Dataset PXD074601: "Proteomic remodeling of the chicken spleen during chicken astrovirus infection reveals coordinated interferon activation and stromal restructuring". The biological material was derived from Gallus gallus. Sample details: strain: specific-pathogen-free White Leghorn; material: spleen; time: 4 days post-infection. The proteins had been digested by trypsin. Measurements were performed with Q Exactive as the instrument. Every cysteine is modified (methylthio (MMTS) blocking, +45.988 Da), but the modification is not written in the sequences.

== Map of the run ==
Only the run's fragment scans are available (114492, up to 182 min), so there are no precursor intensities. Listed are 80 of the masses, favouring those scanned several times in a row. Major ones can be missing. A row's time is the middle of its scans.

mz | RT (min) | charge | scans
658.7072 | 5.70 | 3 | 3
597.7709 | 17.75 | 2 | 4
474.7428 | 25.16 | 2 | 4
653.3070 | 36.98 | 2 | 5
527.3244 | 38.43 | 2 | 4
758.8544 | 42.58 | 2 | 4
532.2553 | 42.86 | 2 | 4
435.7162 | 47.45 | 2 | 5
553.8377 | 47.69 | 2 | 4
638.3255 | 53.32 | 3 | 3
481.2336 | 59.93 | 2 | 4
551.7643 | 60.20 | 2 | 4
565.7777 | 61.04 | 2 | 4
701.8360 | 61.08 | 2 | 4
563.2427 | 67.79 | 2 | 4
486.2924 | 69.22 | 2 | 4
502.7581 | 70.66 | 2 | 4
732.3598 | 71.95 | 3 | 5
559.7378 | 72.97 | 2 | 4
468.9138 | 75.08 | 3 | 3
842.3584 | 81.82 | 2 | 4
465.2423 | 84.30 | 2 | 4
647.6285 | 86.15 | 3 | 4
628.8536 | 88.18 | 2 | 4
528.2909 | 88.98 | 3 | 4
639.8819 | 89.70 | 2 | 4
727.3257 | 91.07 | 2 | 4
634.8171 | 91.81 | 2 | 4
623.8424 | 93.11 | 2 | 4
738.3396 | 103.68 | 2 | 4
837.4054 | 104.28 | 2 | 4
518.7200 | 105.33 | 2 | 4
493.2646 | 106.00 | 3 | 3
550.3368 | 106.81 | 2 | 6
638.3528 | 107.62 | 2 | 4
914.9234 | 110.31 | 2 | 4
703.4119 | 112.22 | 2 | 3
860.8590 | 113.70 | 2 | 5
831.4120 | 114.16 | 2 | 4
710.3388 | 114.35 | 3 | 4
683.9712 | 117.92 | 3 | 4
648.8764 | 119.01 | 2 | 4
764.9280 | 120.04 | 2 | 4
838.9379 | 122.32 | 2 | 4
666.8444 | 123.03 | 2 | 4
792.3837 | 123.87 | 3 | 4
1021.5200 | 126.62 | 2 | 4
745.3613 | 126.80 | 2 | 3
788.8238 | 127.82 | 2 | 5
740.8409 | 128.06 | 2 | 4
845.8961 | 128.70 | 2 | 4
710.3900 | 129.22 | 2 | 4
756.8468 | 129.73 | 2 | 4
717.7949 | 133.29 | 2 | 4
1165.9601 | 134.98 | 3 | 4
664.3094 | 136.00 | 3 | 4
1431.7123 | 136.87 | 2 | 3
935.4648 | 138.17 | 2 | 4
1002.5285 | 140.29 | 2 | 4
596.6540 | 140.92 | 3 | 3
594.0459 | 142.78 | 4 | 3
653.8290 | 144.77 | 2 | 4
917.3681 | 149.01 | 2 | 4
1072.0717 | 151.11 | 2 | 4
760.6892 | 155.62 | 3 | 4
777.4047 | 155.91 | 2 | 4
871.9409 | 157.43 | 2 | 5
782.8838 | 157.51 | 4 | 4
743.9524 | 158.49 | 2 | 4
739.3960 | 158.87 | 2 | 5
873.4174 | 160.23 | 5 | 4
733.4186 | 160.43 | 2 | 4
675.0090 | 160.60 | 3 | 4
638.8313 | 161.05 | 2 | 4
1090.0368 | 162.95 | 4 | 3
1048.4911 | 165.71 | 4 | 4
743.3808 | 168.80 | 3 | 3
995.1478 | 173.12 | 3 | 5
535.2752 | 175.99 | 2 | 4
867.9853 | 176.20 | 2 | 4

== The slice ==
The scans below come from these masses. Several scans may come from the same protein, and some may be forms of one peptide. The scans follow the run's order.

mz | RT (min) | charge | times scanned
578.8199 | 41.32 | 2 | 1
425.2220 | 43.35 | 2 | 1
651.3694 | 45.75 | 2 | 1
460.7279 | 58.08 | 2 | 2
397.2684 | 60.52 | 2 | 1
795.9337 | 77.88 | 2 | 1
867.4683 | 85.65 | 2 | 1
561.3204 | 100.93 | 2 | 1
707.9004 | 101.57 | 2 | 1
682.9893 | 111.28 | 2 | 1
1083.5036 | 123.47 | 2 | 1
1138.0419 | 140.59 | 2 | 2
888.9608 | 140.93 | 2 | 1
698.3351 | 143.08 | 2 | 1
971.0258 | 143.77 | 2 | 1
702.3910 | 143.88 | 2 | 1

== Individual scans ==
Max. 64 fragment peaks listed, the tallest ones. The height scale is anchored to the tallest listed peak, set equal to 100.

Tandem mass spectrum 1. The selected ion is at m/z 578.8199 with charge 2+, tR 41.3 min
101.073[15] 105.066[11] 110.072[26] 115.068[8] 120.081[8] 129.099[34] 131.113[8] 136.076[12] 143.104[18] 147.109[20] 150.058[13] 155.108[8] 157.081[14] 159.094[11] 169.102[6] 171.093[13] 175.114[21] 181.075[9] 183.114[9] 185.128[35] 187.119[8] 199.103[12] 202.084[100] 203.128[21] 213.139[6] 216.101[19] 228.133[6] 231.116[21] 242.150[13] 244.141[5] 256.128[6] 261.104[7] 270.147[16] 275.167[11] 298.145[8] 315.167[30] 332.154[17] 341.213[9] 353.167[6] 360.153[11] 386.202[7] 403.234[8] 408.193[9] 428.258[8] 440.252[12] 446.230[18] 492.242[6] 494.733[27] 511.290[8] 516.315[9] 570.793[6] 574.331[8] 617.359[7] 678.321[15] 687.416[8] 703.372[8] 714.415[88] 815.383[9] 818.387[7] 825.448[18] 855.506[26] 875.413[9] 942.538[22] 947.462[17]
Best candidate: SNLQPTLQAGK
Estimated confidence: near certain, 99%
From: Cell cycle control protein (TMEM30A, F1NX30)
Marked peaks:
ion	m/z
y3	275.167
y4	403.234
y5	516.315
y6	617.359
y7	714.415
b2	202.084
b3	315.167
y4-NH3	386.202
y8-NH3	825.448
b3-NH3	298.145
int. LQPT	440.252
int. PTLQA	511.290

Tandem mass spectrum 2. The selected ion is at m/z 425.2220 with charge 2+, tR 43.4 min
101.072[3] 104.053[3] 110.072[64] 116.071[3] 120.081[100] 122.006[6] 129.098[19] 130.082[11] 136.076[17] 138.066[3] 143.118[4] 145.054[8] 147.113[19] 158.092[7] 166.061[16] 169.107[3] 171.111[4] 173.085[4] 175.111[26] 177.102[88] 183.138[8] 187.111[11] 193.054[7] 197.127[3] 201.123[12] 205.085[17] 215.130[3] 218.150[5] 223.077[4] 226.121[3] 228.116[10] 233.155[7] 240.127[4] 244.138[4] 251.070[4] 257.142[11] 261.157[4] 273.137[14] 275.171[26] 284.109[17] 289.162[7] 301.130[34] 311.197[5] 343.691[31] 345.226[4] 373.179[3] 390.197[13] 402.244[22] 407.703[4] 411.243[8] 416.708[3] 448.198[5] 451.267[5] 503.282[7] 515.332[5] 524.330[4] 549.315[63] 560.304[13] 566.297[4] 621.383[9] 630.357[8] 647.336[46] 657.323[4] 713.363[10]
Best candidate: YHFLGGR
Estimated confidence: very likely, 90%
From: NAD(P)H-hydrate epimerase (APOA1BP, A0A8V1AJ89)
Marked peaks:
ion	m/z
y3	289.162
y4	402.244
y5	549.315
y6++	343.691
b2	301.130
b3	448.198
y1-NH3	158.092
a2	273.137
parent-NH3++	416.708
int. LG-CO	143.118
int. LG	171.111
H immonium	110.072
F immonium	120.081
Y immonium	136.076
Likely also present: GFSGLDGAK [z=2] - y1 147.113, y2 218.150, y3 275.171, y4 390.197, y5 503.282, y6 560.304, y7 647.336

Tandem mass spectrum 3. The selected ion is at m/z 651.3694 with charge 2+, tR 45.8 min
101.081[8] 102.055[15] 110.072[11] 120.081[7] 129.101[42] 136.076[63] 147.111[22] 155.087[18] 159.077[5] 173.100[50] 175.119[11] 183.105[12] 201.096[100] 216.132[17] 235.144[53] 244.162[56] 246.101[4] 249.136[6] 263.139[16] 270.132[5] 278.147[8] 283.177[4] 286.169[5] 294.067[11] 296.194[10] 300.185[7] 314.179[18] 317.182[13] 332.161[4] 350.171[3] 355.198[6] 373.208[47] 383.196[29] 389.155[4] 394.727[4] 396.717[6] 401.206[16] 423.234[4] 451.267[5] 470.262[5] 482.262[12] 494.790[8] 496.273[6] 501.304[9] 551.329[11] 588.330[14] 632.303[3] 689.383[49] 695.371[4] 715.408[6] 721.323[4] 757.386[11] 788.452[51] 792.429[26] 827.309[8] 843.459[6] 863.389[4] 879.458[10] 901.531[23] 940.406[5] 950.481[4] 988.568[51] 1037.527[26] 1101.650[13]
Best candidate: AEISLVTSKPEK
Estimated confidence: near certain, 99%
From: Coatomer subunit gamma (COPG2, A0A8V0XLV1) (or a close relative)
Marked peaks:
ion	m/z
y1	147.111
y3	373.208
y4	501.304
y5	588.330
y6	689.383
y7	788.452
y7++	394.727
y8	901.531
y8++	451.267
y9	988.568
y9++	494.790
y10	1101.650
y10++	551.329
b4	401.206
y1-H2O	129.101
y3-H2O	355.198
b4-H2O	383.196
b5-H2O	496.273
int. TSK	317.182
E immonium	102.055

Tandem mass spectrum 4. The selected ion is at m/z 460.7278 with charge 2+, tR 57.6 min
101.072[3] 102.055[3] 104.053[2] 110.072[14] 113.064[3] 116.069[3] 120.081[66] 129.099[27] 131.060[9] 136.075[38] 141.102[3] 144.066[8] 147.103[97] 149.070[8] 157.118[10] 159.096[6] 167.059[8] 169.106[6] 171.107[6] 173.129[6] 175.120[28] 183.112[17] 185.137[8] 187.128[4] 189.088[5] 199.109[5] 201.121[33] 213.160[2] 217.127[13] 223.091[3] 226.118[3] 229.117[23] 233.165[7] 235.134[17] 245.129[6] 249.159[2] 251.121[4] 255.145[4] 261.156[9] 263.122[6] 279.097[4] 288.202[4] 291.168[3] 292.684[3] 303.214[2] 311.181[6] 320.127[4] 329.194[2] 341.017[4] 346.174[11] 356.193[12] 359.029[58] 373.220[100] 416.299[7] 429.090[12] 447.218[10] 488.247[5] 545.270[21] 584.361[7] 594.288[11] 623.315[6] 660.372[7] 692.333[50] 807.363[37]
Best candidate: IDFGDPTR
Estimated confidence: near certain, 99%
From: Guanine nucleotide-binding protein G(i) subunit alpha-1 (GNAI1, P50146)
Marked peaks:
ion	m/z
y1	175.120
y3	373.220
y4	488.247
y5	545.270
y6	692.333
y7	807.363
b2	229.117
y3-NH3	356.193
a2	201.121
int. PT	199.109
int. DFG	320.127
F immonium	120.081

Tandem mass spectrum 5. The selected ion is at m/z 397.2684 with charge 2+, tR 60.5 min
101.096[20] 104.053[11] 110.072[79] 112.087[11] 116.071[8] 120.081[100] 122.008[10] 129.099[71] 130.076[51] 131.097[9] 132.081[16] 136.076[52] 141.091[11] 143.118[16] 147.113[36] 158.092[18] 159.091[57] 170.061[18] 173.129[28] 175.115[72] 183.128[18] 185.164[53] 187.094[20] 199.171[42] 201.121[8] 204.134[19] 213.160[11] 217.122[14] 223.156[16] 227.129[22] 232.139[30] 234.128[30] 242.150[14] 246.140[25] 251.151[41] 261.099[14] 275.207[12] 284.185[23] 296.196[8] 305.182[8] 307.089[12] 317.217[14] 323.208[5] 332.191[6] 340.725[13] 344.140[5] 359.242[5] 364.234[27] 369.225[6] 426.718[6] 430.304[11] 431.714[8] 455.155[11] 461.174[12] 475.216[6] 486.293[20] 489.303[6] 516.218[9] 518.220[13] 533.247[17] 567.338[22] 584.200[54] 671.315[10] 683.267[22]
Best candidate: ILHLLGK
Estimated confidence: near certain, 99%
From: Coatomer subunit gamma (COPG2, A0A8V0XLV1)
Marked peaks:
ion	m/z
y1	147.113
y2	204.134
y3	317.217
y4	430.304
y5++	284.185
y6++	340.725
b3	364.234
H immonium	110.072

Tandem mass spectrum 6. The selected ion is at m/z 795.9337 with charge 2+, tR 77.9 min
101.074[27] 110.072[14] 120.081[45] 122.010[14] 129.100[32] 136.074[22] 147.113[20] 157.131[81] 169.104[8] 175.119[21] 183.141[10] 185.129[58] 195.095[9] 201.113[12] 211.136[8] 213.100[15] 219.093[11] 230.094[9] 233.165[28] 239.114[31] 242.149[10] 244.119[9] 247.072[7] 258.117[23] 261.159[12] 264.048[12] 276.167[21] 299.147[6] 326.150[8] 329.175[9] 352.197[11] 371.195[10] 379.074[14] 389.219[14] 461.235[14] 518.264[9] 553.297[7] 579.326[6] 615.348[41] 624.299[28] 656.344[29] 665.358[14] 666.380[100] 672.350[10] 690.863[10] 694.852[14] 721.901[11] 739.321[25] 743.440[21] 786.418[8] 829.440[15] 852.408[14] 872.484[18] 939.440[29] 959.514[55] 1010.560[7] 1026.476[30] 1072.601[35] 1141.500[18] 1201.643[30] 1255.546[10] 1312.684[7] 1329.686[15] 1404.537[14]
Best candidate: FLQELSEKPLETR picked at isotope +1
Estimated confidence: near certain, 99%
From: AMP deaminase (AMPD2, A0A8V1ADW8)
Marked peaks:
ion	m/z
y1	175.119
y2	276.167
y5	615.348
y6	743.440
y7	872.484
y8	959.514
y9	1072.601
y10	1201.643
y11++	665.358
y12++	721.901
b2	261.159
b3	389.219
b4	518.264
y11-NH3	1312.684
y11-H2O++	656.344
a2	233.165
parent-H2O++	786.418
int. LQE	371.195
F immonium	120.081

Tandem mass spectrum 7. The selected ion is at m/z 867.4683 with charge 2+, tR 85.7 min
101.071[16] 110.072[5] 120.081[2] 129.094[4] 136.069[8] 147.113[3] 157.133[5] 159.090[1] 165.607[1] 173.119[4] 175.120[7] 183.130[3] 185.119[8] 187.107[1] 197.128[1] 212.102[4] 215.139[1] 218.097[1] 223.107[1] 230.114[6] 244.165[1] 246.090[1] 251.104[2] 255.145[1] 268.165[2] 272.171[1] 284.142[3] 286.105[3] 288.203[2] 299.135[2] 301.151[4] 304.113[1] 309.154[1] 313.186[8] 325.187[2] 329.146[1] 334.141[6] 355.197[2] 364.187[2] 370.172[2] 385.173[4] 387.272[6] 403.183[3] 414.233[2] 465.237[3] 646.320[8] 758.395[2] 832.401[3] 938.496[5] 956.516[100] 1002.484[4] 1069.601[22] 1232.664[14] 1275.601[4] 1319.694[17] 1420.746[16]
Best candidate: IAQTSYIPTQQDVLR picked at isotope +1
Estimated confidence: near certain, 99%
From: Guanine nucleotide-binding protein G(i) subunit alpha-1 (GNAI1, P50146)
Marked peaks:
ion	m/z
y1	175.120
y2	288.203
y3	387.272
y8	956.516
y9	1069.601
y10	1232.664
y11	1319.694
y12	1420.746
b3	313.186
b4	414.233
b6-H2O	646.320
a2	157.133
int. QT-H2O	212.102
int. SY-CO	223.107
int. QT	230.114
int. SY	251.104
int. AQT	301.151
int. SYI	364.187
int. TSYI	465.237
Q immonium	101.071

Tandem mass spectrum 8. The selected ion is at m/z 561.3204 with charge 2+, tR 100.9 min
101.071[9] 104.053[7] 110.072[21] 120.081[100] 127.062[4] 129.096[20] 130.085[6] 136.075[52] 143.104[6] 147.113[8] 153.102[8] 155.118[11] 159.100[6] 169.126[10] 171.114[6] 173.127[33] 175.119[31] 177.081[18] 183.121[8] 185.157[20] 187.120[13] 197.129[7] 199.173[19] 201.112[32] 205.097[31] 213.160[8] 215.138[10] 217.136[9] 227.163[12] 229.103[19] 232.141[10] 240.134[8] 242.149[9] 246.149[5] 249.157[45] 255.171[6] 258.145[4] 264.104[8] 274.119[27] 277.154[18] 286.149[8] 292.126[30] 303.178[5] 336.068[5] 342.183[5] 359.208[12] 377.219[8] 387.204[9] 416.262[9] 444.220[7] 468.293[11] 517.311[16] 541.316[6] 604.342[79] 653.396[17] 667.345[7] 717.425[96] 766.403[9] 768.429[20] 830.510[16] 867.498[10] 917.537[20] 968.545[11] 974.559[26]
Best candidate: FGSILSTLQR
Estimated confidence: near certain, 99%
From: NAD(P)H-hydrate epimerase (APOA1BP, A0A8V1AJ89)
Marked peaks:
ion	m/z
y1	175.119
y2	303.178
y3	416.262
y4	517.311
y5	604.342
y6	717.425
y7	830.510
y8	917.537
y9	974.559
b2	205.097
b3	292.126
y2-NH3	286.149
b3-H2O	274.119
b4-H2O	387.204
int. TL-H2O	197.129
int. TL	215.138
int. GSI-H2O	240.134
int. LQ	242.149
int. GSI	258.145
Q immonium	101.071
F immonium	120.081

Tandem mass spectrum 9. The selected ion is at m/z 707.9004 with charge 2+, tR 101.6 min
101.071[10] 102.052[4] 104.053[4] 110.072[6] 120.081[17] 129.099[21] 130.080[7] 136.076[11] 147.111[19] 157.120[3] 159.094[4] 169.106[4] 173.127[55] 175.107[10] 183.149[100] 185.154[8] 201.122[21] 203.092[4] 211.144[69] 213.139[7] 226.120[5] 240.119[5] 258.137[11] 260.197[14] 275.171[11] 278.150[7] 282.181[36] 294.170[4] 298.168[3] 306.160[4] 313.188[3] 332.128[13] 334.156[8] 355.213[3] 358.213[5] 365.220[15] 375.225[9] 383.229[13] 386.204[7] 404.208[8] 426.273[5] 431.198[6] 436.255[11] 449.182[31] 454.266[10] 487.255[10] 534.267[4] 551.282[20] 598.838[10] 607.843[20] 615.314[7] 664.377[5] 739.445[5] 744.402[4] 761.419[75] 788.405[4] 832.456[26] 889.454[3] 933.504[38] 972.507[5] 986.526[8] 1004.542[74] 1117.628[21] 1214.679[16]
Best candidate: TVPLATAPIFEQK
Estimated confidence: near certain, 99%
From: Coatomer subunit gamma (COPG2, A0A8V0XLV1)
Marked peaks:
ion	m/z
y1	147.111
y2	275.171
y4	551.282
y6	761.419
y7	832.456
y8	933.504
y9	1004.542
y10	1117.628
y11	1214.679
y11++	607.843
b2	201.122
y3-H2O	386.204
y9-H2O	986.526
y11-H2O++	598.838
a2	173.127
int. PL-CO	183.149
int. PL	211.144
int. PLA	282.181
int. PIF	358.213
int. PLAT	383.229
int. PLATA	454.266
int. PIFE	487.255
int. PIFEQ	615.314
Q immonium	101.071
F immonium	120.081

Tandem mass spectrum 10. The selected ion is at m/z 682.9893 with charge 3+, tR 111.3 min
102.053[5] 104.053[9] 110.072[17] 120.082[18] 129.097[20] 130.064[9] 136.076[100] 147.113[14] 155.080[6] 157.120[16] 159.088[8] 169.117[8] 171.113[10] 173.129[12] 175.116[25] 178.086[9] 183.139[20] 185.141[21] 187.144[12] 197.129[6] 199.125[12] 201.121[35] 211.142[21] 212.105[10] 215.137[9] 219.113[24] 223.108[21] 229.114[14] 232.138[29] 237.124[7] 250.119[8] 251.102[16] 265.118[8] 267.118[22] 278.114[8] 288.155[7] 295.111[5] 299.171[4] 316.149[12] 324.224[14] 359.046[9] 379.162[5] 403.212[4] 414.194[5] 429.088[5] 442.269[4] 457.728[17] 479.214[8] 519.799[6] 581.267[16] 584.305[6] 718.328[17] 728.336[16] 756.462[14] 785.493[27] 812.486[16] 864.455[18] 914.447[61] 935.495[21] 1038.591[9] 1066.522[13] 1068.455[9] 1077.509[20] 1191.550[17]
Best candidate: YSLDITYNYPVHSFDGR
Estimated confidence: near certain, 99%
From: Cell cycle control protein (TMEM30A, F1NX30)
Marked peaks:
ion	m/z
y1	175.116
y2	232.138
y5	581.267
y6	718.328
y8	914.447
y8++	457.728
y9	1077.509
y10	1191.550
y12++	728.336
b2	251.102
b4	479.214
a2	223.108
int. IT-CO	187.144
int. PV	197.129
int. IT	215.137
int. TY-CO	237.124
int. YN-CO	250.119
int. TY	265.118
int. YN	278.114
int. SLD	316.149
int. TYN	379.162
H immonium	110.072
F immonium	120.082
Y immonium	136.076

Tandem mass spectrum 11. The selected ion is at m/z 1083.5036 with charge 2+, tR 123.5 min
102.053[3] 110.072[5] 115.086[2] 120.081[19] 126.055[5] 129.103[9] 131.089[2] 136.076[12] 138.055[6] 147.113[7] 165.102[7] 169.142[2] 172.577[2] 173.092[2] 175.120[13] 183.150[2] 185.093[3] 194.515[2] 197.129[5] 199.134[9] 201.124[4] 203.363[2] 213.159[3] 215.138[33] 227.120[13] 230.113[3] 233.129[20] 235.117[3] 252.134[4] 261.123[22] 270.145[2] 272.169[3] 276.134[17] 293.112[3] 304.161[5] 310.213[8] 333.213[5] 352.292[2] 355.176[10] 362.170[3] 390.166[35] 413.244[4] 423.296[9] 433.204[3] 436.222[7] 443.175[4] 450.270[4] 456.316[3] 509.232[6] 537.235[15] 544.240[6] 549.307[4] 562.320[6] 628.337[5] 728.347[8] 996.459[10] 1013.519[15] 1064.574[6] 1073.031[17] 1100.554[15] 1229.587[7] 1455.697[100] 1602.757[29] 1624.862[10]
Best candidate: TAPYEFPEESPIEQLEER picked at isotope +2
Estimated confidence: very likely, 90%
From: AMP deaminase (AMPD2, A0A8V1ADW8)
Marked peaks:
ion	m/z
y1	175.120
y2	304.161
y8	1013.519
y9	1100.554
y10	1229.587
y12	1455.697
y12++	728.347
y13	1602.757
y16++	996.459
b2	173.092
b3	270.145
b4	433.204
b3-H2O	252.134
b5-H2O	544.240
int. SP	185.093
int. PY-CO	233.129
int. PY	261.123
int. YE	293.112
int. PYE	390.166
int. PEES	443.175
int. PYEF	537.235
E immonium	102.053
F immonium	120.081
Y immonium	136.076

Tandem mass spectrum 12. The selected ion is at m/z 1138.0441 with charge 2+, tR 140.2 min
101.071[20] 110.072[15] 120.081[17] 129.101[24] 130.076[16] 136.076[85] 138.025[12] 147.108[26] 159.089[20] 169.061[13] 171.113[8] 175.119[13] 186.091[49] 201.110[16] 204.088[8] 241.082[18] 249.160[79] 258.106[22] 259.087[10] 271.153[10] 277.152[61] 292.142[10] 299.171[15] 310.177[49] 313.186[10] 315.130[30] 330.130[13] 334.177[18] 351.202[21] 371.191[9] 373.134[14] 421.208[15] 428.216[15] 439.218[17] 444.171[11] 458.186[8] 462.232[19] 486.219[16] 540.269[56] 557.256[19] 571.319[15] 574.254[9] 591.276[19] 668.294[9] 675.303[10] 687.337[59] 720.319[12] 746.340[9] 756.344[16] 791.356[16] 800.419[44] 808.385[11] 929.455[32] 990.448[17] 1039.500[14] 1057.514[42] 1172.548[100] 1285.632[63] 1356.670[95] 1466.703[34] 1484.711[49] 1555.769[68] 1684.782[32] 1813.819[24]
Best candidate: YLGQEEAQAIDQELFTEYK
Estimated confidence: near certain, 99%
From: NAD(P)H-hydrate epimerase (APOA1BP, A0A8V1AJ89)
Marked peaks:
ion	m/z
y2	310.177
y3	439.218
y4	540.269
y5	687.337
y6	800.419
y7	929.455
y8	1057.514
y9	1172.548
y10	1285.632
y11	1356.670
y12	1484.711
y13	1555.769
y14	1684.782
y15	1813.819
b2	277.152
b3	334.177
b4	462.232
b5	591.276
b6	720.319
b7	791.356
b9	990.448
y1-H2O	129.101
y3-H2O	421.208
y8-H2O	1039.500
y12-H2O	1466.703
b5-NH3	574.254
a2	249.160
int. LG	171.113
int. QE	258.106
int. LGQ	299.171
int. QAI	313.186
int. GQE	315.130
int. EEA	330.130
int. QEL	371.191
int. DQE	373.134
int. LGQE	428.216
int. GQEE	444.171
int. QEEA	458.186
int. IDQE	486.219
Q immonium	101.071
F immonium	120.081
Y immonium	136.076

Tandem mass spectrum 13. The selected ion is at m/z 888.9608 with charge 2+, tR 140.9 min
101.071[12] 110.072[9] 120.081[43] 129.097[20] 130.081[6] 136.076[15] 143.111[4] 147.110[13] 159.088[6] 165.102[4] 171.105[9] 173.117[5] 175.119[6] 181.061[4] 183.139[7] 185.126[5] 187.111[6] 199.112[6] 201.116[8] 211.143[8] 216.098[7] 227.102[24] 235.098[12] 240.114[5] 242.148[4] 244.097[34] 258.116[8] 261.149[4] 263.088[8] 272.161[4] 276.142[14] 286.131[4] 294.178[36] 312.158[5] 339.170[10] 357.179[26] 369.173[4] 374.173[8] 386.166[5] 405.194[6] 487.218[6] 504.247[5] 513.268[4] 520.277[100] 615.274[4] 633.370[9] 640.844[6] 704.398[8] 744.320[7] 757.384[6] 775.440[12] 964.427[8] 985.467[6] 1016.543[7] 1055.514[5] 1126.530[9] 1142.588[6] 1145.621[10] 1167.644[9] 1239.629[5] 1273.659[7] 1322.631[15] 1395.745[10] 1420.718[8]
Best candidate: QDIFQEQLAAIPEFK
Estimated confidence: near certain, 99%
From: Coatomer subunit gamma (COPG2, A0A8V0XLV1)
Marked peaks:
ion	m/z
y2	294.178
y4	520.277
y5	633.370
y6	704.398
y7	775.440
y10	1145.621
y11	1273.659
b2	244.097
b3	357.179
b4	504.247
b3-H2O	339.170
b4-NH3	487.218
b5-NH3	615.274
b6-NH3	744.320
b8-NH3	985.467
b9-H2O	1055.514
b11-H2O	1239.629
a1	101.071
a2	216.098
int. IP	211.143
int. PE	227.102
int. QL	242.148
int. PEF	374.173
int. QEQ	386.166
F immonium	120.081

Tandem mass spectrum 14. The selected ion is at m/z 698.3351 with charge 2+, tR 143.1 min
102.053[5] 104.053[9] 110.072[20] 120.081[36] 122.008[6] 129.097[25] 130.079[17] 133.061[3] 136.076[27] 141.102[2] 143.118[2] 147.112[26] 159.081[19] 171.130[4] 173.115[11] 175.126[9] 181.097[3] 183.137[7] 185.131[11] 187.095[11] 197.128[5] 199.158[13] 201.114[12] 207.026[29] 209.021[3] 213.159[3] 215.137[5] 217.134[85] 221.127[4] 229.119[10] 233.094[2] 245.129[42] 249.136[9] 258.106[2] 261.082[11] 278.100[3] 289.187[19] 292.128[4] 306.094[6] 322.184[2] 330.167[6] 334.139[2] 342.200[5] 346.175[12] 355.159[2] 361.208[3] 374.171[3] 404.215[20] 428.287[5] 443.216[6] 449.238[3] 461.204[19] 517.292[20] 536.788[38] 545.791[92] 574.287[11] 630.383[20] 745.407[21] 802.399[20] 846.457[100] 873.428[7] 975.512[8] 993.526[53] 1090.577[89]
Best candidate: CGVPFTDLLDAAK
Estimated confidence: near certain, 99%
From: AMP deaminase (AMPD2, A0A8V1ADW8)
Marked peaks:
ion	m/z
y1	147.112
y3	289.187
y4	404.215
y6	630.383
y7	745.407
y8	846.457
y9	993.526
y10	1090.577
y10++	545.791
b2	207.026
b3	306.094
y9-H2O	975.512
y10-H2O++	536.788
a1	122.008
a3	278.100
int. VP	197.128
int. PF-CO	217.134
int. DL	229.119
int. PF	245.129
int. TDL	330.167
int. DLL	342.200
int. PFT	346.175
int. PFTD	461.204
int. PFTDL	574.287
F immonium	120.081

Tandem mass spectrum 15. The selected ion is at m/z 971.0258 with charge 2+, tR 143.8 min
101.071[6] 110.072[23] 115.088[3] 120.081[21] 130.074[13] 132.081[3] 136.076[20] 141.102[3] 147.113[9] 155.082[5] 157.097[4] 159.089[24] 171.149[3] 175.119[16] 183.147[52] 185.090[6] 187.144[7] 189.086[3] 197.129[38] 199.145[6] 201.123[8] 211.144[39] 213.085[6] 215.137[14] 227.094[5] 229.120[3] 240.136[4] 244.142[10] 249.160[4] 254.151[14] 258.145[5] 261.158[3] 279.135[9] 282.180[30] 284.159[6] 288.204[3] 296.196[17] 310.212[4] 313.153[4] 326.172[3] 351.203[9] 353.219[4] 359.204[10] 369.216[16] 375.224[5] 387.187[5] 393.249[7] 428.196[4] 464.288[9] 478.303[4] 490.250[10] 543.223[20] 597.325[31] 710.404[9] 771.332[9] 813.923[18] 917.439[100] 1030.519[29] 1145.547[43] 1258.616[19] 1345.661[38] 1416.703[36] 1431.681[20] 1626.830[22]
Best candidate: ITVPIASIDIPSGWDVEK picked at isotope +1
Estimated confidence: near certain, 99%
From: NAD(P)H-hydrate epimerase (APOA1BP, A0A8V1AJ89)
Marked peaks:
ion	m/z
y1	147.113
y3	375.224
y4	490.250
y8	917.439
y9	1030.519
y10	1145.547
y11	1258.616
y12	1345.661
y13	1416.703
y15	1626.830
y15++	813.923
b2	215.137
y2-H2O	258.145
b2-H2O	197.129
b3-H2O	296.196
b4-H2O	393.249
a2	187.144
int. PS-CO	157.097
int. PS	185.090
int. TV	201.123
int. PI	211.144
int. ID	229.120
int. PIA	282.180
int. VPI	310.212
int. DIP	326.172
int. ASID	387.187
int. PSGW	428.196
int. PSGWD	543.223
int. PIASID	597.325
W immonium	159.089

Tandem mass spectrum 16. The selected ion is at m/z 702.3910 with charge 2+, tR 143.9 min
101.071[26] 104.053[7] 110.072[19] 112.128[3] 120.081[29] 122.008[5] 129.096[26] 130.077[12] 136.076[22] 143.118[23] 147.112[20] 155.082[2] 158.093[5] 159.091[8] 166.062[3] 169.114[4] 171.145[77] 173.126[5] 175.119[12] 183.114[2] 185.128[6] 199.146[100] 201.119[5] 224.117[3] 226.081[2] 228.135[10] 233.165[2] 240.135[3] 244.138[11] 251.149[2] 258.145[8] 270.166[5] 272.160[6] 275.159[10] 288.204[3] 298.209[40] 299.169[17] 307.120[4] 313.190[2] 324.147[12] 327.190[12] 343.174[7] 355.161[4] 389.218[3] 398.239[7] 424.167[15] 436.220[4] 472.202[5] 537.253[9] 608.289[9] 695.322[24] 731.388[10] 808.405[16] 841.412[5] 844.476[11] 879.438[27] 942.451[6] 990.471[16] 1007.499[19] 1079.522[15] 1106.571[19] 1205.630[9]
Best candidate: VVVVQAISALCQK
Estimated confidence: near certain, 99%
From: Coatomer subunit gamma (COPG2, A0A8V0XLV1)
Marked peaks:
ion	m/z
y1	147.112
y3	424.167
y4	537.253
y5	608.289
y6	695.322
y7	808.405
y8	879.438
y9	1007.499
y10	1106.571
y11	1205.630
b2	199.146
b3	298.209
y2-NH3	258.145
y9-NH3	990.471
int. AI	185.128
int. VQ	228.135
int. AIS	272.160
int. VQA	299.169
int. VVQA	398.239
Q immonium	101.071

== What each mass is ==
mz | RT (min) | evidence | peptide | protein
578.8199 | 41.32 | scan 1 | SNLQPTLQAGK | TMEM30A
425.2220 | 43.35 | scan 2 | YHFLGGR | APOA1BP
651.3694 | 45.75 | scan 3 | AEISLVTSKPEK | COPG2 (or a close relative)
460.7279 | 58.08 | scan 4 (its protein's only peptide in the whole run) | IDFGDPTR | GNAI1 (rests on one peptide)
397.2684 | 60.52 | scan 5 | ILHLLGK | COPG2
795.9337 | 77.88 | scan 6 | FLQELSEKPLETR picked at isotope +1 | AMPD2
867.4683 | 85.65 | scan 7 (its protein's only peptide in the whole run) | IAQTSYIPTQQDVLR picked at isotope +1 | GNAI1 (rests on one peptide)
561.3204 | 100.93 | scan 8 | FGSILSTLQR | APOA1BP
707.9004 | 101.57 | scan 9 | TVPLATAPIFEQK | COPG2
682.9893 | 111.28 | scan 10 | YSLDITYNYPVHSFDGR | TMEM30A
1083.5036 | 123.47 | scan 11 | TAPYEFPEESPIEQLEER picked at isotope +2 | AMPD2
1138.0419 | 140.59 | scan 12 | YLGQEEAQAIDQELFTEYK | APOA1BP
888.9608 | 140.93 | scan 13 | QDIFQEQLAAIPEFK | COPG2
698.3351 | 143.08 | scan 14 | CGVPFTDLLDAAK | AMPD2
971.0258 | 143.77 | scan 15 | ITVPIASIDIPSGWDVEK picked at isotope +1 | APOA1BP
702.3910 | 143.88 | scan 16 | VVVVQAISALCQK | COPG2

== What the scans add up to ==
- Scans 1 and 10: 2 peptides of Cell cycle control protein (TMEM30A, F1NX30). These scans cover residues 291-318 of its 372 residues.
- Scans 2, 8, 12 and 15: 4 peptides of NAD(P)H-hydrate epimerase (APOA1BP, A0A8V1AJ89). These scans cover residues 62-80, 203-230 and 258-264 of its 291 residues.
- Scans 3, 5, 9, 13 and 16: 5 peptides of Coatomer subunit gamma (COPG2, A0A8V0XLV1). These scans cover residues 357-369, 435-441, 558-570, 574-585 and 591-605 of its 854 residues. 1 of the peptides could also come from a close relative.
- Scans 4 and 7: 2 peptides of Guanine nucleotide-binding protein G(i) subunit alpha-1 (GNAI1, P50146). These scans cover residues 93-100 and 162-176 of its 354 residues.
- Scans 6, 11 and 14: 3 peptides of AMP deaminase (AMPD2, A0A8V1ADW8). These scans cover residues 202-219, 291-303 and 330-342 of its 942 residues.